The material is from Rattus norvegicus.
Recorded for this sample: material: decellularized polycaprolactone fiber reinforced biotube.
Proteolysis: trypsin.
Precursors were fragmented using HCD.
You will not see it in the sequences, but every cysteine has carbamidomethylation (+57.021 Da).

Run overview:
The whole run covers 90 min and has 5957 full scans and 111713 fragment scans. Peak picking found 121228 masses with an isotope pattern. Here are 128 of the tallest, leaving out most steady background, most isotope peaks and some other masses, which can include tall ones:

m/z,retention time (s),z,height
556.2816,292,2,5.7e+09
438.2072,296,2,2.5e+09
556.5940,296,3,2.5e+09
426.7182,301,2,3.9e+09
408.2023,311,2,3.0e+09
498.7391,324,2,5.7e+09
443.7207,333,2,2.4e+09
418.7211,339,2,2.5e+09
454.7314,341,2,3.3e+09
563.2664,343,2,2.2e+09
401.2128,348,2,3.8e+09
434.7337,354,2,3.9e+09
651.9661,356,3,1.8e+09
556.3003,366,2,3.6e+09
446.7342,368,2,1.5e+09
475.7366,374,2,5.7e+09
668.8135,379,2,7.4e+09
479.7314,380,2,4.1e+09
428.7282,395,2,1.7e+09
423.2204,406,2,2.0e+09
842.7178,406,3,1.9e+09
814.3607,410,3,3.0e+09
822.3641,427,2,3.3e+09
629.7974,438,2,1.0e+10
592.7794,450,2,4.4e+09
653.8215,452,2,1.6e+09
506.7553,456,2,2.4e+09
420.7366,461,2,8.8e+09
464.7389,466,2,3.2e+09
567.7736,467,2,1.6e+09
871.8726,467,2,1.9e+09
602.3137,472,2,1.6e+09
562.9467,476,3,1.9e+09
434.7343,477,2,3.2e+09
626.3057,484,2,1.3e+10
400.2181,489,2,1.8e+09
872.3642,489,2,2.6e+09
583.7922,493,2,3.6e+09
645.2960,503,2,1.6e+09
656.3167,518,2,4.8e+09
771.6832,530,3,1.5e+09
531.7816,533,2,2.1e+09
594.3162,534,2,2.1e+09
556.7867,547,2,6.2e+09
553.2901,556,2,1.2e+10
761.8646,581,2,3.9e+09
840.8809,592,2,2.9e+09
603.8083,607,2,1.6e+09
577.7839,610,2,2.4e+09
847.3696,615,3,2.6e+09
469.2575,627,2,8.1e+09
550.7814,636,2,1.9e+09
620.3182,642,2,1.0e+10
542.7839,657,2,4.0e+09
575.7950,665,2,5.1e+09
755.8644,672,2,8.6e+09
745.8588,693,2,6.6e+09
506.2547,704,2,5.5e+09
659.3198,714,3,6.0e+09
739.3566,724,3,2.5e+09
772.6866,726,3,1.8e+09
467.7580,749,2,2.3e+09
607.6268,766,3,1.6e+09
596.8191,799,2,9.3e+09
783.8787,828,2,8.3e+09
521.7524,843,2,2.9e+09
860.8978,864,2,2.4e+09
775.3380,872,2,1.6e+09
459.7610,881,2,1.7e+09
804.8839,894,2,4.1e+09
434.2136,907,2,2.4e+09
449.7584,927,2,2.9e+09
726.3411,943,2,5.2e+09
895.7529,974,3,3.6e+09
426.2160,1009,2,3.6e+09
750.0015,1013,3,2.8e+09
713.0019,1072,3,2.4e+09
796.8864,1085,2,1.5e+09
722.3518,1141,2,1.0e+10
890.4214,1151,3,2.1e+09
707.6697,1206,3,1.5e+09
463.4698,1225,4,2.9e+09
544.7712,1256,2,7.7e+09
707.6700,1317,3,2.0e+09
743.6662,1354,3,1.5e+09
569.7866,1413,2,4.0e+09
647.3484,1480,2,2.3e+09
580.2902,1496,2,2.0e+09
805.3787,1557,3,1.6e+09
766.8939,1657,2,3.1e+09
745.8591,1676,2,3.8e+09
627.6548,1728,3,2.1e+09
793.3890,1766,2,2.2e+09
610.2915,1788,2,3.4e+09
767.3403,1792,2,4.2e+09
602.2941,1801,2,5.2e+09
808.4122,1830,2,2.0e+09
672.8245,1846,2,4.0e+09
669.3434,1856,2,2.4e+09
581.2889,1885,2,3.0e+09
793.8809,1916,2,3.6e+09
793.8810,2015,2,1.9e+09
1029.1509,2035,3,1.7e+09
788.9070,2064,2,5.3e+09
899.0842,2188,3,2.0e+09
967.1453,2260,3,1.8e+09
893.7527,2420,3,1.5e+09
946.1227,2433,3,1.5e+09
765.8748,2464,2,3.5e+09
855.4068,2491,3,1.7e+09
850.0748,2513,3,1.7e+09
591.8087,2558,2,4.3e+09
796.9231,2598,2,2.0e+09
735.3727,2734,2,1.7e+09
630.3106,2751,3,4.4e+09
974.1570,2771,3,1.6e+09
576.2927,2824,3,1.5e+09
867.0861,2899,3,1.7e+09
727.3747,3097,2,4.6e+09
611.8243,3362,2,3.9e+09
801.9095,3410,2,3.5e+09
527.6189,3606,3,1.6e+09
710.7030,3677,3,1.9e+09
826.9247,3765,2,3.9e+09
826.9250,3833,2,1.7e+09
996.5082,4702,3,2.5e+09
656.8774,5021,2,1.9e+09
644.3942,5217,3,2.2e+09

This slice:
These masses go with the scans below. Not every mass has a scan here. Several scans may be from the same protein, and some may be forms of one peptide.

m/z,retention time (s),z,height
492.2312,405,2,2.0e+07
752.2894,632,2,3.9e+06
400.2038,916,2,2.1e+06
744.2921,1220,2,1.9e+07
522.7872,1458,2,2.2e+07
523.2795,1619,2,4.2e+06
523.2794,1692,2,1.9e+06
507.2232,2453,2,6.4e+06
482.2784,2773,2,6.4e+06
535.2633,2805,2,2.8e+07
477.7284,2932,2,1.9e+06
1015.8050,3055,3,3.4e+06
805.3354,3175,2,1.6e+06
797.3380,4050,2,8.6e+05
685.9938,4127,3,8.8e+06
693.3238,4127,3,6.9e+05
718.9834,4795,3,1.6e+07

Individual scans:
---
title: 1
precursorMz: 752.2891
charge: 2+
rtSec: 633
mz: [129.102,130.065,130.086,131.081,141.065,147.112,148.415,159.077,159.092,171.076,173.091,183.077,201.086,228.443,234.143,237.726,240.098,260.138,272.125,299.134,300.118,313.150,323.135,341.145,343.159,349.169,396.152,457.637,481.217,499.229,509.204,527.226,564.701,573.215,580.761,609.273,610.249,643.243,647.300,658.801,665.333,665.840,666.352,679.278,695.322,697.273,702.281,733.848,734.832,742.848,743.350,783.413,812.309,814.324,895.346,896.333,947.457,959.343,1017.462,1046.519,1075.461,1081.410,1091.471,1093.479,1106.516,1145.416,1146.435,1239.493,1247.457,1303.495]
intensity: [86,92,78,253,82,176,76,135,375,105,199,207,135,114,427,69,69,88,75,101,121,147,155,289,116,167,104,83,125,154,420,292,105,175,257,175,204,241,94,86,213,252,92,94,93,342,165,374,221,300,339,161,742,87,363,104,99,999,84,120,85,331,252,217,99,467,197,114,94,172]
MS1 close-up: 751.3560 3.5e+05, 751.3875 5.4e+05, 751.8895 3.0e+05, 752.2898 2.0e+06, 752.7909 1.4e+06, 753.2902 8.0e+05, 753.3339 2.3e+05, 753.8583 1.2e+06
Annotated peaks:
147.112 → y1
234.143 → y2
349.169 → y3
509.204 → y4
610.249 → y5
697.273 → y6
812.309 → y7
959.343 → y8
1145.416 → y9
573.215 → y9 2+
1303.495 → y11
201.086 → b2
129.102 → y1-H2O
130.086 → y1-NH3
679.278 → y6-H2O
895.346 → y8-CH4SO
564.701 → y9-NH3 2+
1239.493 → y11-CH4SO
643.243 → y11-H2O 2+
183.077 → b2-H2O
240.098 → b3-H2O
341.145 → b4-H2O
527.226 → b5-H2O
173.091 → a2
131.081 → int(GT-CO)
141.065 → int(GT-H2O)
159.077 → int(GT)
159.092 → imm W
Leading candidate: EAGTWM[Oxidation]DSTCDSK
Chance of being right: 99%

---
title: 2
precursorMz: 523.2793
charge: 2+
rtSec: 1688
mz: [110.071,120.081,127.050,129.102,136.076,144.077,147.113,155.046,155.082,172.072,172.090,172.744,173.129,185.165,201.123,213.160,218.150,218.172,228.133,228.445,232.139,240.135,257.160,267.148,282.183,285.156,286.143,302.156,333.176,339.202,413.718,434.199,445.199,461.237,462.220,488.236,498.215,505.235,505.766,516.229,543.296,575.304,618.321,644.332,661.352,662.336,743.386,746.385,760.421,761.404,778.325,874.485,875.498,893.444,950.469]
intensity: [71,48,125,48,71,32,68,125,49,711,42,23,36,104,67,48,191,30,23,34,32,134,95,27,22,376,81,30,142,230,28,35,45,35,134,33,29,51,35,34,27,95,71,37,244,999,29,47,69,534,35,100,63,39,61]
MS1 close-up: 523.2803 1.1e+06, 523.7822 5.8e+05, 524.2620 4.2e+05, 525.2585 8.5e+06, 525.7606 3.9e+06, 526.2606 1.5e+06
Annotated peaks:
147.113 → y1
218.150 → y2
333.176 → y3
462.220 → y4
575.304 → y5
662.336 → y6
761.404 → y7
874.485 → y8
172.072 → b2
285.156 → b3
129.102 → y1-H2O
201.123 → y2-NH3
743.386 → y7-H2O
155.046 → b2-NH3
267.148 → b3-H2O
144.077 → a2
257.160 → a3
185.165 → int(LV-CO)
213.160 → int(LV)
228.133 → int(NL)
Leading candidate: GNLVSIEN[Deamidated]AK
Chance of being right: 99%

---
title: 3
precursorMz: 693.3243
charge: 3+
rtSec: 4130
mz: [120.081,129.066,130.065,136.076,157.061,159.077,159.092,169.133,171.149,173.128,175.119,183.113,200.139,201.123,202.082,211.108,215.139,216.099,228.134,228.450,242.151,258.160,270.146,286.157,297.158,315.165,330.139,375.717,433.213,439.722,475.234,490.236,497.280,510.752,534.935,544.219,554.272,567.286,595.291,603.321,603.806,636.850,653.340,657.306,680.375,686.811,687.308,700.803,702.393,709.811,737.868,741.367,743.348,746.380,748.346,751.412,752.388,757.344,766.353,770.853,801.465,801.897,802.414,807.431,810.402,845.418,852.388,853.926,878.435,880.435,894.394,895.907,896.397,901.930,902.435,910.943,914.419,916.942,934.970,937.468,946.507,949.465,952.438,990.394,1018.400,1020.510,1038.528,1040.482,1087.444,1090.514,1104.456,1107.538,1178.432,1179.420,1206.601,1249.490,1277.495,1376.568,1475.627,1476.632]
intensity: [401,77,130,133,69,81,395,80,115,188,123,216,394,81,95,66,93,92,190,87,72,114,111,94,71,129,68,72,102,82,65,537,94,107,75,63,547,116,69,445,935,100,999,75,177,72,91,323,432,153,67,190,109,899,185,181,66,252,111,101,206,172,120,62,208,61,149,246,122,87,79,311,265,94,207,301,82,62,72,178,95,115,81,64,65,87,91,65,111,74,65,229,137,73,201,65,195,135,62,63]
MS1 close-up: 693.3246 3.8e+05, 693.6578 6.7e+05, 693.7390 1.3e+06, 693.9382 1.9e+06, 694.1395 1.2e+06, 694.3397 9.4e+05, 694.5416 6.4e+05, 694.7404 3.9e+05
Annotated peaks:
175.119 → y1
433.213 → y4
490.236 → y5
603.321 → y6
702.393 → y7
801.465 → y8
770.853 → y14 2+
852.388 → y15 2+
895.907 → y16 2+
952.438 → y17 2+
1018.400 → b9
1178.432 → b10
1277.495 → b11
1376.568 → b12
1475.627 → b13
157.061 → b2-H2O
270.146 → b3-H2O
687.308 → p-H2O 3+
228.134 → int(IGG)
136.076 → imm Y
1476.632 → b13 isotope
Leading candidate: SSLSYEDVDCVVVIGGNSR, carrying a sodium ion in place of a proton (+21.982 Da) at an undetermined site
Chance of being right: 90%

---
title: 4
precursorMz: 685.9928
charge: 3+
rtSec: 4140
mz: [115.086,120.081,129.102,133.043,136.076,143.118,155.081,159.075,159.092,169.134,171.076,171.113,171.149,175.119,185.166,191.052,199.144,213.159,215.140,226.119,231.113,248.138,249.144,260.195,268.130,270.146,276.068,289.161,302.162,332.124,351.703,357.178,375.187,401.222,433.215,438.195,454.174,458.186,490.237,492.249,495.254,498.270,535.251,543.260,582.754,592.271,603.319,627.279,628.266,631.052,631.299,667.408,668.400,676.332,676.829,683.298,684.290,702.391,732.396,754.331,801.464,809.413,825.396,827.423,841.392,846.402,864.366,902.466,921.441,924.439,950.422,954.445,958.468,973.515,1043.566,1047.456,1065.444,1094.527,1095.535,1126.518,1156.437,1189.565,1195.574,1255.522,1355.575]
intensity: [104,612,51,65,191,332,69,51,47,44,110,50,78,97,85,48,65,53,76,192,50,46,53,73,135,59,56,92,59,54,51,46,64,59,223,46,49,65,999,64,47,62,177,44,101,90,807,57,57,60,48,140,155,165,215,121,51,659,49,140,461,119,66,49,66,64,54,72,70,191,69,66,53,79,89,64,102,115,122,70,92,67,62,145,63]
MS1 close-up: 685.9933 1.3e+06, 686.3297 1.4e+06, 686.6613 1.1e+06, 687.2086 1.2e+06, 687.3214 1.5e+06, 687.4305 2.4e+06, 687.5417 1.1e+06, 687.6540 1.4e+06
Compared with scan 3, this peptide measures about 21.99 Da lighter. Recurring here: that scan's y1, y4, y5, y6, y7 and y8. Moved by the same mass, divided by the ion's charge: scan 3's b10 to 1156.437, b11 to 1255.522, y15 2+ to 841.392.
Annotated peaks:
175.119 → y1
433.215 → y4
490.237 → y5
603.319 → y6
302.162 → y6 2+
702.391 → y7
351.703 → y7 2+
801.464 → y8
841.392 → y15 2+
375.187 → b4
1156.437 → b10
1255.522 → b11
270.146 → b3-H2O
357.178 → b4-H2O
133.043 → imm C(cam)
136.076 → imm Y
Leading candidate: SSLSYEDVDCVVVIGGNSR
Chance of being right: 90%

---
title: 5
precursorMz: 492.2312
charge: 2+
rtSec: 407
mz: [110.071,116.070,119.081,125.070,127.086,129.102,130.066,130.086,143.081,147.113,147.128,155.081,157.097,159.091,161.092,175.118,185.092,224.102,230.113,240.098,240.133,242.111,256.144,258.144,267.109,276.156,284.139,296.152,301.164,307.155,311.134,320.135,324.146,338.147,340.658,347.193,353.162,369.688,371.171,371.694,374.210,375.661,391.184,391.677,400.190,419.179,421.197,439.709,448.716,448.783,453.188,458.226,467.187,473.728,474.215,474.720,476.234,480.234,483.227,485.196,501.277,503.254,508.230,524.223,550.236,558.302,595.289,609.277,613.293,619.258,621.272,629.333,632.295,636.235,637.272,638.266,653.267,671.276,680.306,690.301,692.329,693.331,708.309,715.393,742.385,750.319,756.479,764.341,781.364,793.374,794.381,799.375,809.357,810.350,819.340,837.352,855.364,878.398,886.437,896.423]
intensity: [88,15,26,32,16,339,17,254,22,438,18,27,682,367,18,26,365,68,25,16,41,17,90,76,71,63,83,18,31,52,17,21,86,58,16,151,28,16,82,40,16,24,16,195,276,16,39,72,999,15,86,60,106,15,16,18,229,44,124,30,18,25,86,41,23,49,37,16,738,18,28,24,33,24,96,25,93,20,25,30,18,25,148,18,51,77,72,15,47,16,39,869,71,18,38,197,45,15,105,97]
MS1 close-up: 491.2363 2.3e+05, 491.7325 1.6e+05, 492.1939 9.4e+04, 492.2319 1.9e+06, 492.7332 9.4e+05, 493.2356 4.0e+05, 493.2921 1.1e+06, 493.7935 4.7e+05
Annotated peaks:
147.113 → y1
276.156 → y2
347.193 → y3
476.234 → y4
613.293 → y5
799.375 → y6
400.190 → y6 2+
896.423 → y7
448.716 → y7 2+
185.092 → b2
371.171 → b3
508.230 → b4
637.272 → b5
708.309 → b6
837.352 → b7
419.179 → b7 2+
129.102 → y1-H2O
130.086 → y1-NH3
258.144 → y2-H2O
458.226 → y4-H2O
595.289 → y5-H2O
781.364 → y6-H2O
391.184 → y6-H2O 2+
391.677 → y6-NH3 2+
439.709 → y7-H2O 2+
353.162 → b3-H2O
619.258 → b5-H2O
690.301 → b6-H2O
819.340 → b7-H2O
157.097 → a2
480.234 → a4
609.277 → a5
809.357 → a7
483.227 → p-H2O 2+
256.144 → int(PW-CO)
267.109 → int(HE)
284.139 → int(PW)
296.152 → int(WH-CO)
320.135 → int(HEA-H2O)
324.146 → int(WH)
338.147 → int(HEA)
421.197 → int(PWH)
453.188 → int(WHE)
467.187 → int(HEAE)
524.223 → int(WHEA)
550.236 → int(PWHE)
750.319 → int(PWHEAE)
110.071 → imm H
159.091 → imm W
Leading candidate: SPWHEAEK
Chance of being right: 99%

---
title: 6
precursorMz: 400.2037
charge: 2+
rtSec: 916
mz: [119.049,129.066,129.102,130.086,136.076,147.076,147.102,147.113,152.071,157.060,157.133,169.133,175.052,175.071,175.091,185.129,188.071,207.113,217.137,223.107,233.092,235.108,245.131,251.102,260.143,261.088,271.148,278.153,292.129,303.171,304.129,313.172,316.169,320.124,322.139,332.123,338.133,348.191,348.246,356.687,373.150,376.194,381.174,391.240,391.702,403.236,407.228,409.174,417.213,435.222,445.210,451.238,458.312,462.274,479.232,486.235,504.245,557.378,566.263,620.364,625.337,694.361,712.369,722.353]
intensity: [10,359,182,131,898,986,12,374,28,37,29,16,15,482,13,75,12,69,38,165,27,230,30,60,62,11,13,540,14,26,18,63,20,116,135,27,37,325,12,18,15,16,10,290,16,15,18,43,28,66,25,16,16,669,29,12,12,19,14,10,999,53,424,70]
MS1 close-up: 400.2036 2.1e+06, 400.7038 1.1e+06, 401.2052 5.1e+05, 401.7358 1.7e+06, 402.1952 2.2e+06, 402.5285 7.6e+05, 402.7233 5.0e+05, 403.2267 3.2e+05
Annotated peaks:
147.113 → y1
278.153 → y2
391.240 → y3
462.274 → y4
625.337 → y5
313.172 → y5 2+
712.369 → y6
356.687 → y6 2+
175.071 → b2
338.133 → b3
409.174 → b4
129.102 → y1-H2O
130.086 → y1-NH3
260.143 → y2-H2O
694.361 → y6-H2O
157.060 → b2-H2O
320.124 → b3-H2O
504.245 → b5-H2O
147.076 → a2
381.174 → a4
157.133 → int(AL-CO)
185.129 → int(AL)
207.113 → int(YA-CO)
217.137 → int(LM-CO)
223.107 → int(SY-CO)
233.092 → int(SY-H2O)
235.108 → int(YA)
245.131 → int(LM)
251.102 → int(SY)
304.129 → int(SYA-H2O)
316.169 → int(ALM)
322.139 → int(SYA)
348.191 → int(YAL)
435.222 → int(SYAL)
479.232 → int(YALM)
136.076 → imm Y
Leading candidate: SSYALMK
Chance of being right: 99%

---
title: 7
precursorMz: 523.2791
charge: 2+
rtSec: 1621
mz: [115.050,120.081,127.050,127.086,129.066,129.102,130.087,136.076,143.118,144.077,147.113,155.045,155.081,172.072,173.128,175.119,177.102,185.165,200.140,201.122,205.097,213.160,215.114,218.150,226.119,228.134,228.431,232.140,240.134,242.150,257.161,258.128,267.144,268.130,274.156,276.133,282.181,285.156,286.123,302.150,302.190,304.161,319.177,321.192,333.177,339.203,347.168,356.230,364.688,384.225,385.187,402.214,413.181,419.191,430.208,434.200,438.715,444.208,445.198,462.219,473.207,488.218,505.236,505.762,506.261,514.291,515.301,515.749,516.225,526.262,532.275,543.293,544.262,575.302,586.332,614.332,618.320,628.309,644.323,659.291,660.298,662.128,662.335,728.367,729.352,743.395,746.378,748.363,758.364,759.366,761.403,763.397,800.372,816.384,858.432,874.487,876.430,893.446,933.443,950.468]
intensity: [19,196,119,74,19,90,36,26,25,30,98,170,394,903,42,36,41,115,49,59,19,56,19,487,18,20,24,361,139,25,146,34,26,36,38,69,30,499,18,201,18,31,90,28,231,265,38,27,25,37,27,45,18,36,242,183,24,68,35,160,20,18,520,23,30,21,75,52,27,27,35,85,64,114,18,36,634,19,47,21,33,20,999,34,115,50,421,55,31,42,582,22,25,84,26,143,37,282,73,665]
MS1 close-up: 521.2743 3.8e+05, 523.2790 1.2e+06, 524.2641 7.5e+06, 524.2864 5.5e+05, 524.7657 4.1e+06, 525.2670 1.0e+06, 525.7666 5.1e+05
Same precursor as scan 2. The peaks in common include that scan's y1, y2, y3, y4, y5, y6, y7 and y8.
Annotated peaks:
147.113 → y1
218.150 → y2
333.177 → y3
462.219 → y4
575.302 → y5
662.335 → y6
761.403 → y7
874.487 → y8
172.072 → b2
285.156 → b3
384.225 → b4
129.102 → y1-H2O
130.087 → y1-NH3
200.140 → y2-H2O
201.122 → y2-NH3
444.208 → y4-H2O
644.323 → y6-H2O
743.395 → y7-H2O
155.045 → b2-NH3
267.144 → b3-H2O
268.130 → b3-NH3
144.077 → a2
257.161 → a3
356.230 → a4
185.165 → int(LV-CO)
213.160 → int(LV)
228.134 → int(NL)
Leading candidate: GNLVSIEN[Deamidated]AK
Chance of being right: 99%

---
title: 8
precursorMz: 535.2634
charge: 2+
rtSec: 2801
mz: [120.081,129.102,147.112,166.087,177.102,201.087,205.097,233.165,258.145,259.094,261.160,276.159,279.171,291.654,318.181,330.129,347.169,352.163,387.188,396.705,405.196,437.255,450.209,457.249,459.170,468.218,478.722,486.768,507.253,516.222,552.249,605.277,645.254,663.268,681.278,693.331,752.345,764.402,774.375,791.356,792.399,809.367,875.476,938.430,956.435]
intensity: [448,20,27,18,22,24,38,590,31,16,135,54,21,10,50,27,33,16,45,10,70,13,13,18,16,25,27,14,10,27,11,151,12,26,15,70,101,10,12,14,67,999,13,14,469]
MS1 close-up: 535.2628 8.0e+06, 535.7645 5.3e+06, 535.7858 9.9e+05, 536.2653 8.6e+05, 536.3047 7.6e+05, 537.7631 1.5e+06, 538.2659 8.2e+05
Annotated peaks:
147.112 → y1
405.196 → y3
605.277 → y5
752.345 → y6
809.367 → y7
956.435 → y8
478.722 → y8 2+
261.160 → b2
318.181 → b3
129.102 → y1-H2O
258.145 → y2-H2O
387.188 → y3-H2O
791.356 → y7-H2O
938.430 → y8-H2O
233.165 → a2
177.102 → int(FG-CO)
201.087 → int(AE)
205.097 → int(FG)
259.094 → int(EE)
330.129 → int(AEE)
352.163 → int(FGF)
459.170 → int(AEEE)
120.081 → imm F
Leading candidate: IFGFAEEEK
Chance of being right: 99%

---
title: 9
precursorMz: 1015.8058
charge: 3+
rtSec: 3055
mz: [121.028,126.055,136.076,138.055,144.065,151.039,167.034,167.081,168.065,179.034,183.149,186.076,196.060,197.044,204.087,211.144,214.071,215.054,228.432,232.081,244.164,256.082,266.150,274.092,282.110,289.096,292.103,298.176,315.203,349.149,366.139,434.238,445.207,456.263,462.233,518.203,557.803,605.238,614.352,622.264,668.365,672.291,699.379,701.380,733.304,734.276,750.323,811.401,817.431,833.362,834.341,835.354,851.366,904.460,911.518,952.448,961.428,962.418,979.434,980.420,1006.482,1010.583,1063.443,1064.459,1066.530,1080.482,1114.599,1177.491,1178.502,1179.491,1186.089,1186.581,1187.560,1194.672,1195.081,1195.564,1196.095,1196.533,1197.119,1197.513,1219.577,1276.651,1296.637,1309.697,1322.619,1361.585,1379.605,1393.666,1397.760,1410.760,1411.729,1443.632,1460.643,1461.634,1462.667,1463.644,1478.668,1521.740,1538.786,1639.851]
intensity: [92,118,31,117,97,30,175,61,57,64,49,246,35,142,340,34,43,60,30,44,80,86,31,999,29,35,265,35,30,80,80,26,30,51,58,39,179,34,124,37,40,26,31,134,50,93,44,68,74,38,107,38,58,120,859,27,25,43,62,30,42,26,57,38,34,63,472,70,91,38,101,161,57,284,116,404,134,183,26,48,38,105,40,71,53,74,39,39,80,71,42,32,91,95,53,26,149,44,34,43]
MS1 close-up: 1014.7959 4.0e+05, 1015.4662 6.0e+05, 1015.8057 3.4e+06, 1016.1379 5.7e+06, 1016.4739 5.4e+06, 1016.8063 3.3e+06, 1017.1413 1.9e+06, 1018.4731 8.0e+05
Annotated peaks:
244.164 → y2
315.203 → y3
614.352 → y6
701.380 → y7
911.518 → y9
456.263 → y9 2+
1010.583 → y10
1194.672 → y12
1309.697 → y13
1410.760 → y14
1538.786 → y15
1639.851 → y16
349.149 → b3
462.233 → b4
622.264 → b5
750.323 → b6
851.366 → b7
979.434 → b8
1080.482 → b9
1379.605 → b12
1478.668 → b13
298.176 → y3-NH3
445.207 → b4-NH3
605.238 → b5-NH3
733.304 → b6-NH3
833.362 → b7-H2O
834.341 → b7-NH3
961.428 → b8-H2O
962.418 → b8-NH3
1063.443 → b9-NH3
1177.491 → b10-H2O
1361.585 → b12-H2O
1460.643 → b13-H2O
1461.634 → b13-NH3
434.238 → a4
138.055 → oxonium HexNAc fragment
144.065 → oxonium HexNAc fragment
168.065 → oxonium HexNAc-2H2O
186.076 → oxonium HexNAc-H2O
204.087 → oxonium HexNAc
274.092 → oxonium NeuAc-H2O
292.103 → oxonium NeuAc
366.139 → oxonium HexHexNAc
1195.081 → Y0 2+
1296.637 → Y1 2+
183.149 → int(PI-CO)
211.144 → int(PI)
289.096 → int(CQ)
518.203 → int(CQTQ)
136.076 → imm Y
1178.502 → b10-H2O isotope
Leading candidate: QGYICQTQTDPSVPISPTTAPK with O-linked sugar of composition HexNAc1Hex1NeuAc1 (+656.228 Da) (unlocalised)
Chance of being right: 90%

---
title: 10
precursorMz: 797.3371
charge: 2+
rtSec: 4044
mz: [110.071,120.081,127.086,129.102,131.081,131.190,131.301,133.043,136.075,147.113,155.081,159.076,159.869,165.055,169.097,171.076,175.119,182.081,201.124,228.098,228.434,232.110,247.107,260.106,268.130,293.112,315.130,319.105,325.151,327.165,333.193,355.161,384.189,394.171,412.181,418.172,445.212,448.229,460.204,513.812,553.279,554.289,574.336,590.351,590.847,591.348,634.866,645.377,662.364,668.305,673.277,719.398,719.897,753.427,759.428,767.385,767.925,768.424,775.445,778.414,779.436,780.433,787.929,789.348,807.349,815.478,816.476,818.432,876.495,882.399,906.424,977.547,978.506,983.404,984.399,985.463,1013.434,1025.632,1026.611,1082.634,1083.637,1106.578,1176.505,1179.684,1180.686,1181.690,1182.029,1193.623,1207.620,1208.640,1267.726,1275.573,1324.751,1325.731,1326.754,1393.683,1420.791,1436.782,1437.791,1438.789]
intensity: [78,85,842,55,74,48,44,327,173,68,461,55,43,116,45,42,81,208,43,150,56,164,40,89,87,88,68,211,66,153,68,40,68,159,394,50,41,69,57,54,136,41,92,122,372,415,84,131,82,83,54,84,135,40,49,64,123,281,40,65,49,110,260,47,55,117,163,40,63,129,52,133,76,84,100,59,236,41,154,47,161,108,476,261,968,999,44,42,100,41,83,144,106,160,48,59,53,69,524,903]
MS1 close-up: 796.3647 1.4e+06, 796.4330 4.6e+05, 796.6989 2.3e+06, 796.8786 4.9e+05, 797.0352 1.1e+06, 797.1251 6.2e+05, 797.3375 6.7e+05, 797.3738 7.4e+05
Annotated peaks:
147.113 → y1
333.193 → y2
553.279 → y4
668.305 → y5
767.385 → y6
384.189 → y6 2+
882.399 → y7
1013.434 → y8
1176.505 → y9
1275.573 → y10
159.076 → b2
319.105 → b3
418.172 → b4
129.102 → y1-H2O
131.081 → a2
133.043 → imm C(cam)
136.075 → imm Y
Leading candidate: SACVYMDVDGYWK
Chance of being right: 90%

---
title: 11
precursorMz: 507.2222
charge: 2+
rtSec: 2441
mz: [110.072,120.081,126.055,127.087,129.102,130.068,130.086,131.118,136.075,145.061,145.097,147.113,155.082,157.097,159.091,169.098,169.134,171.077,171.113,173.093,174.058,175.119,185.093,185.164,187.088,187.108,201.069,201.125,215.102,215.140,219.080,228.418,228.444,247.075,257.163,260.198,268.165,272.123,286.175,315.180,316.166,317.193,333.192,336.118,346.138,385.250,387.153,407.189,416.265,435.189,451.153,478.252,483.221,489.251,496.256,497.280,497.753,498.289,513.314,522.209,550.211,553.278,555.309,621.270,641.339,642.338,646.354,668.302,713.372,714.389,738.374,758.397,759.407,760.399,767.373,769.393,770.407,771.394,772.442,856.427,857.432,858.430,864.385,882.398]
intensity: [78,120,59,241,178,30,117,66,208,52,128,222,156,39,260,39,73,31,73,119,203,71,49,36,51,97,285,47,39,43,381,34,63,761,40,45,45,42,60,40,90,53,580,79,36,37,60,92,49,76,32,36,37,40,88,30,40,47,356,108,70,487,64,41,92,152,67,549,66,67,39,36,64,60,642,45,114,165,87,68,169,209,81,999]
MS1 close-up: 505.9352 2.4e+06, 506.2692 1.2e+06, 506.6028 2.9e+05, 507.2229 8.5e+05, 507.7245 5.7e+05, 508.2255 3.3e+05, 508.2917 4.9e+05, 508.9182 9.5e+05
Relative to scan 10, this peptide measures about 580.23 Da lighter. Recurring here: scan 10's y1, y2, y4, y5, y6 and y7.
Annotated peaks:
147.113 → y1
333.192 → y2
496.256 → y3
553.278 → y4
668.302 → y5
767.373 → y6
882.398 → y7
247.075 → b2
129.102 → y1-H2O
130.086 → y1-NH3
315.180 → y2-H2O
316.166 → y2-NH3
864.385 → y7-H2O
219.080 → a2
187.108 → int(DV-CO)
215.102 → int(DV)
272.123 → int(VDG)
336.118 → int(DGY)
387.153 → int(DVDG)
435.189 → int(VDGY)
136.075 → imm Y
159.091 → imm W
Leading candidate: MDVDGYWK
Chance of being right: 99%

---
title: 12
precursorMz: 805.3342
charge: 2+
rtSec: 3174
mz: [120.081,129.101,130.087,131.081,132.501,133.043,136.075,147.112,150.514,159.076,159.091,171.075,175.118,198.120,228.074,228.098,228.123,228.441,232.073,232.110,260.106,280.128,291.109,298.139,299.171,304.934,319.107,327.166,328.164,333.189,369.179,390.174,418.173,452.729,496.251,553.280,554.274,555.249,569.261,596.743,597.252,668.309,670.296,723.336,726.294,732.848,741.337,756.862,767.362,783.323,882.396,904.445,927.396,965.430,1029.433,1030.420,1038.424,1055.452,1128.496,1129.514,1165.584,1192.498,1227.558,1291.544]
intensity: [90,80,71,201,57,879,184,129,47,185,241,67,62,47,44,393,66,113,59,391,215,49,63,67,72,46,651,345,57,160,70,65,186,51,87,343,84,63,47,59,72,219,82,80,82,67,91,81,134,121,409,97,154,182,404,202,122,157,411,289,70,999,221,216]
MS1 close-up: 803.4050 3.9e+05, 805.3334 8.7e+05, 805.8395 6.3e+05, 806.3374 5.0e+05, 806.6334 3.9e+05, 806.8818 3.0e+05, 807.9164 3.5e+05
Compared with scan 10, the neutral mass is about 15.99 Da heavier. Recurring here: that scan's b2, b3, b4, y1, y2, y4, y5 and y7. Shifted by that mass: that scan's y8 to 1029.433, y9 to 1192.498, y10 to 1291.544.
Annotated peaks:
147.112 → y1
333.189 → y2
496.251 → y3
553.280 → y4
668.309 → y5
767.362 → y6
882.396 → y7
1029.433 → y8
1192.498 → y9
596.743 → y9 2+
1291.544 → y10
726.294 → y11 2+
159.076 → b2
319.107 → b3
418.173 → b4
129.101 → y1-H2O
130.087 → y1-NH3
965.430 → y8-CH4SO
1128.496 → y9-CH4SO
1227.558 → y10-CH4SO
131.081 → a2
291.109 → a3
232.073 → int(AC)
232.110 → int(CV-CO)
260.106 → int(CV)
133.043 → imm C(cam)
136.075 → imm Y
159.091 → imm W
Leading candidate: SACVYM[Oxidation]DVDGYWK
Chance of being right: 99%

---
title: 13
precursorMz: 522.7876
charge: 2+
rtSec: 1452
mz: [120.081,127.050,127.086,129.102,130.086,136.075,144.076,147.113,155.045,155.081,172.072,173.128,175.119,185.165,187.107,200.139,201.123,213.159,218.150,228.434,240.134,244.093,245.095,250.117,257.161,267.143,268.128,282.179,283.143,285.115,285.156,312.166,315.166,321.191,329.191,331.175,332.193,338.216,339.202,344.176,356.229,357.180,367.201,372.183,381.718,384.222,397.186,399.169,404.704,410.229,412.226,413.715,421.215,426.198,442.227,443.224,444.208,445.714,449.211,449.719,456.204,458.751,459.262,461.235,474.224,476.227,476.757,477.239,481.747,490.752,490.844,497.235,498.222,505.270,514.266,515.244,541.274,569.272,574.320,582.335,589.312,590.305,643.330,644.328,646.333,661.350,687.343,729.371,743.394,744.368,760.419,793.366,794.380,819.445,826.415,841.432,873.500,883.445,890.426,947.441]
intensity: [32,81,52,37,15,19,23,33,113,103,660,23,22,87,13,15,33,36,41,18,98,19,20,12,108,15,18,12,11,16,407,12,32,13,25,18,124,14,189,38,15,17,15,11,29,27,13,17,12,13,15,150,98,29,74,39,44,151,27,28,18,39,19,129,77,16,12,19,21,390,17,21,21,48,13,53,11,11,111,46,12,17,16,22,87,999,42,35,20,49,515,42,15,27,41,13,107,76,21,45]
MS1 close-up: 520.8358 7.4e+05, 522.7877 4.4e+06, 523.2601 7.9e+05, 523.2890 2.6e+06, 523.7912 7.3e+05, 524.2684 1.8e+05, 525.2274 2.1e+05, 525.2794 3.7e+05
Relative to scan 7, the neutral mass is about 0.98 Da lighter. The peaks in common include scan 7's b2, b3, b4, y1 and y2. Moved by the same mass: that scan's y3 to 332.193, y4 to 461.235, y5 to 574.320, y6 to 661.350, y7 to 760.419.
Annotated peaks:
147.113 → y1
218.150 → y2
332.193 → y3
461.235 → y4
574.320 → y5
661.350 → y6
331.175 → y6 2+
760.419 → y7
873.500 → y8
172.072 → b2
285.156 → b3
384.222 → b4
129.102 → y1-H2O
130.086 → y1-NH3
200.139 → y2-H2O
201.123 → y2-NH3
315.166 → y3-NH3
443.224 → y4-H2O
444.208 → y4-NH3
644.328 → y6-NH3
743.394 → y7-NH3
155.045 → b2-NH3
267.143 → b3-H2O
268.128 → b3-NH3
367.201 → b4-NH3
144.076 → a2
257.161 → a3
356.229 → a4
185.165 → int(LV-CO)
187.107 → int(VS)
213.159 → int(LV)
244.093 → int(EN)
Leading candidate: GNLVSIENAK
Chance of being right: 99%

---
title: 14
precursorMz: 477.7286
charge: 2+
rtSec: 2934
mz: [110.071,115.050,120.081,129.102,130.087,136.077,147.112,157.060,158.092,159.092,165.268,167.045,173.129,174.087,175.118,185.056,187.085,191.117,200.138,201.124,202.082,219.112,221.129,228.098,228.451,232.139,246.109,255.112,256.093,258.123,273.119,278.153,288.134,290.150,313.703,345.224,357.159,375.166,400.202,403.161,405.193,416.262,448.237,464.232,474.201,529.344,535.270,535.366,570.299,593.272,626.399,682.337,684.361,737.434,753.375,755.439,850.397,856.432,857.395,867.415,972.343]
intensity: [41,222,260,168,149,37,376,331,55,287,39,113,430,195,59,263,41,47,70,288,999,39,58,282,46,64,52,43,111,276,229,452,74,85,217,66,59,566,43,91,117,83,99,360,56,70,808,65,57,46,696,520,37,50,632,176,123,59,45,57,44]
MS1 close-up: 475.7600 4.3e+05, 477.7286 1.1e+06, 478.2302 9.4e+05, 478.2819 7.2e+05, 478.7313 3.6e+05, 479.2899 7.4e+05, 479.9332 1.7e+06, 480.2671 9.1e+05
Annotated peaks:
147.112 → y1
278.153 → y2
464.232 → y3
535.270 → y4
682.337 → y5
753.375 → y6
867.415 → y7
202.082 → b2
273.119 → b3
129.102 → y1-H2O
130.087 → y1-NH3
850.397 → y7-NH3
185.056 → b2-NH3
255.112 → b3-H2O
256.093 → b3-NH3
403.161 → b4-NH3
474.201 → b5-NH3
174.087 → a2
191.117 → int(AF-CO)
219.112 → int(AF)
258.123 → int(AW)
290.150 → int(AFA)
405.193 → int(FAW)
120.081 → imm F
159.092 → imm W
Leading candidate: SNAFAWMK
Chance of being right: 99%

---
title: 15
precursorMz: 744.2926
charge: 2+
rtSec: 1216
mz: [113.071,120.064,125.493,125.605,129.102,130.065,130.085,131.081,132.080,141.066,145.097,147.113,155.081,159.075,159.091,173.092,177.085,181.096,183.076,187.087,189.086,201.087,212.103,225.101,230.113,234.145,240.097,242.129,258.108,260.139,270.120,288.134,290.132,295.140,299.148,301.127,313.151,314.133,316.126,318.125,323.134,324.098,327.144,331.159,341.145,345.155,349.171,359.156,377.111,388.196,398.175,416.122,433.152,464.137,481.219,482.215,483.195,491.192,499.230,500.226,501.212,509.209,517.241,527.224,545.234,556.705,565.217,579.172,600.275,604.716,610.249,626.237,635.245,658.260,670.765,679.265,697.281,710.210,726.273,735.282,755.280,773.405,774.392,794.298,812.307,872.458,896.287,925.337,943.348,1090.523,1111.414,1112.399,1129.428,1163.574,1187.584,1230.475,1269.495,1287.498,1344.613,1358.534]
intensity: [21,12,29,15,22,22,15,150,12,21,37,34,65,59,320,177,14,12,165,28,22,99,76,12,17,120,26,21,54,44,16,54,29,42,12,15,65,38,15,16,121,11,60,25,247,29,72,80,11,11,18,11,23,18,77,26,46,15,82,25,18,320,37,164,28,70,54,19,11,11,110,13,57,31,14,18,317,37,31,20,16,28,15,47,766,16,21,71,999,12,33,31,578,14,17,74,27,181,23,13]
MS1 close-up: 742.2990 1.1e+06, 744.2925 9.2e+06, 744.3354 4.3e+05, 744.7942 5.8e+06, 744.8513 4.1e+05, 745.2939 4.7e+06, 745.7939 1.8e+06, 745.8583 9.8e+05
Relative to scan 1, the neutral mass is about 15.99 Da lighter. Shared peaks include that scan's b2, y1, y2, y3, y5, y6 and y7. Moved by the same mass, divided by the ion's charge: scan 1's y8 to 943.348, y9 to 1129.428, y9 2+ to 565.217, y11 to 1287.498.
Annotated peaks:
147.113 → y1
234.145 → y2
349.171 → y3
610.249 → y5
697.281 → y6
812.307 → y7
943.348 → y8
1129.428 → y9
565.217 → y9 2+
1230.475 → y10
1287.498 → y11
1358.534 → y12
201.087 → b2
258.108 → b3
359.156 → b4
545.234 → b5
129.102 → y1-H2O
130.085 → y1-NH3
331.159 → y3-H2O
491.192 → y4-H2O
679.265 → y6-H2O
794.298 → y7-H2O
925.337 → y8-H2O
1111.414 → y9-H2O
1112.399 → y9-NH3
556.705 → y9-NH3 2+
1269.495 → y11-H2O
635.245 → y11-H2O 2+
670.765 → y12-H2O 2+
183.076 → b2-H2O
240.097 → b3-H2O
341.145 → b4-H2O
527.224 → b5-H2O
658.260 → b6-H2O
173.092 → a2
230.113 → a3
517.241 → a5
735.282 → p-H2O 2+
131.081 → int(GT-CO)
141.066 → int(GT-H2O)
159.075 → int(GT)
189.086 → int(ST)
260.139 → int(TW-CO)
288.134 → int(TW)
290.132 → int(WM-CO)
318.125 → int(WM)
327.144 → int(GTW-H2O)
345.155 → int(GTW)
377.111 → int(TCD)
433.152 → int(WMD)
159.091 → imm W
Leading candidate: EAGTWMDSTCDSK
Chance of being right: 99%

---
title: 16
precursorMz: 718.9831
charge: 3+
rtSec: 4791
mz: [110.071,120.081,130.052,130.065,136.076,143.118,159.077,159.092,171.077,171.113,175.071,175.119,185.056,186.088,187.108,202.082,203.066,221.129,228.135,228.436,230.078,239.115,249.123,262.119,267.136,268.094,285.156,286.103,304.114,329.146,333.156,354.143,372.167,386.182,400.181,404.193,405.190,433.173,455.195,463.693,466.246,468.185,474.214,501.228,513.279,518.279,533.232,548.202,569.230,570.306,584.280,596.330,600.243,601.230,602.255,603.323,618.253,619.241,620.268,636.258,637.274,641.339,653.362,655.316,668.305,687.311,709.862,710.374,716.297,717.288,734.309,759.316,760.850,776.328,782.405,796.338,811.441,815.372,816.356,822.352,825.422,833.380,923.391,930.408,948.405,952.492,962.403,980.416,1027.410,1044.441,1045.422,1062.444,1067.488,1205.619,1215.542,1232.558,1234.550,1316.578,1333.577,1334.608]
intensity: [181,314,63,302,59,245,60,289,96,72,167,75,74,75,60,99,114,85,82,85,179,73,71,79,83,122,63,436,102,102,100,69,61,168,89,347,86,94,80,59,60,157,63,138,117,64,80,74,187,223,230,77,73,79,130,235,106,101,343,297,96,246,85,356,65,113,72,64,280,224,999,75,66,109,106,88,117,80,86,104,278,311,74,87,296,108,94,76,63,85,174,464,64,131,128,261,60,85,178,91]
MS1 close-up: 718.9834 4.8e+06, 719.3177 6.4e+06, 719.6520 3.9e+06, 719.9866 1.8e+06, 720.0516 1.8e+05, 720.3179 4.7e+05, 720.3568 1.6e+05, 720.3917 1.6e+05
Annotated peaks:
267.136 → y2
404.193 → y3
533.232 → y4
620.268 → y5
734.309 → y6
833.380 → y7
948.405 → y8
1062.444 → y9
1232.558 → y11
203.066 → b2
304.114 → b3
636.258 → b6
822.352 → b7
923.391 → b8
980.416 → b9
249.123 → y2-H2O
386.182 → y3-H2O
602.255 → y5-H2O
716.297 → y6-H2O
717.288 → y6-NH3
815.372 → y7-H2O
816.356 → y7-NH3
930.408 → y8-H2O
1044.441 → y9-H2O
1045.422 → y9-NH3
1215.542 → y11-NH3
1316.578 → y12-NH3
185.056 → b2-H2O
286.103 → b3-H2O
433.173 → b4-H2O
548.202 → b5-NH3
618.253 → b6-H2O
619.241 → b6-NH3
962.403 → b9-H2O
175.071 → a2
143.118 → int(GL-CO)
159.077 → int(TG)
171.113 → int(GL)
186.088 → int(NA)
202.082 → int(NS)
228.135 → int(LN)
230.078 → int(ND)
239.115 → int(HT)
262.119 → int(FN)
285.156 → int(GLN)
329.146 → int(NDV)
333.156 → int(FNA)
354.143 → int(SEH)
372.167 → int(NAW)
400.181 → int(GLND)
468.185 → int(NSEH)
110.071 → imm H
120.081 → imm F
159.092 → imm W
Leading candidate: DSTFNAWTGLNDVNSEHTF
Chance of being right: 99%

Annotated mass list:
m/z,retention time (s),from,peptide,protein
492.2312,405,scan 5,SPWHEAEK,Mrc1
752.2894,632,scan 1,EAGTWM[Oxidation]DSTCDSK,Mrc1
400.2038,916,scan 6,SSYALMK,Mrc1
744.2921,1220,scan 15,EAGTWMDSTCDSK,Mrc1
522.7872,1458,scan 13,GNLVSIENAK,Mrc1
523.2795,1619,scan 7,GNLVSIEN[Deamidated]AK,Mrc1
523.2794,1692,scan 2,GNLVSIEN[Deamidated]AK,Mrc1
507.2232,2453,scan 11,MDVDGYWK,Mrc1
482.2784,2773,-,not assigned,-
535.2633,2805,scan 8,IFGFAEEEK,Mrc1
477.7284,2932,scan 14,SNAFAWMK,Mrc1
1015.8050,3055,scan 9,QGYICQTQTDPSVPISPTTAPK + O-linked sugar of composition HexNAc1Hex1NeuAc1 (+656.228 Da) (site open),Mrc1
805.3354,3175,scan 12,SACVYM[Oxidation]DVDGYWK,Mrc1
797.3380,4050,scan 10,SACVYMDVDGYWK,Mrc1
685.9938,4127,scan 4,SSLSYEDVDCVVVIGGNSR,Mrc1
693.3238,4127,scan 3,"SSLSYEDVDCVVVIGGNSR, carrying a sodium ion in place of a proton (+21.982 Da) at an undetermined site",Mrc1
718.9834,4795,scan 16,DSTFNAWTGLNDVNSEHTF,Mrc1

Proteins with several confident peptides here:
- Scans 1, 2, 3, 4, 5, 6, 7, 8, 9, 10, 11, 12, 13, 14, 15 and 16: 11 peptides of Macrophage mannose receptor 1 (Mrc1, D3ZD31). These scans cover residues 965-973, 988-997, 1008-1026, 1049-1102, 1111-1117, 1120-1127, 1144-1151 and 1194-1206 of its 1463 residues.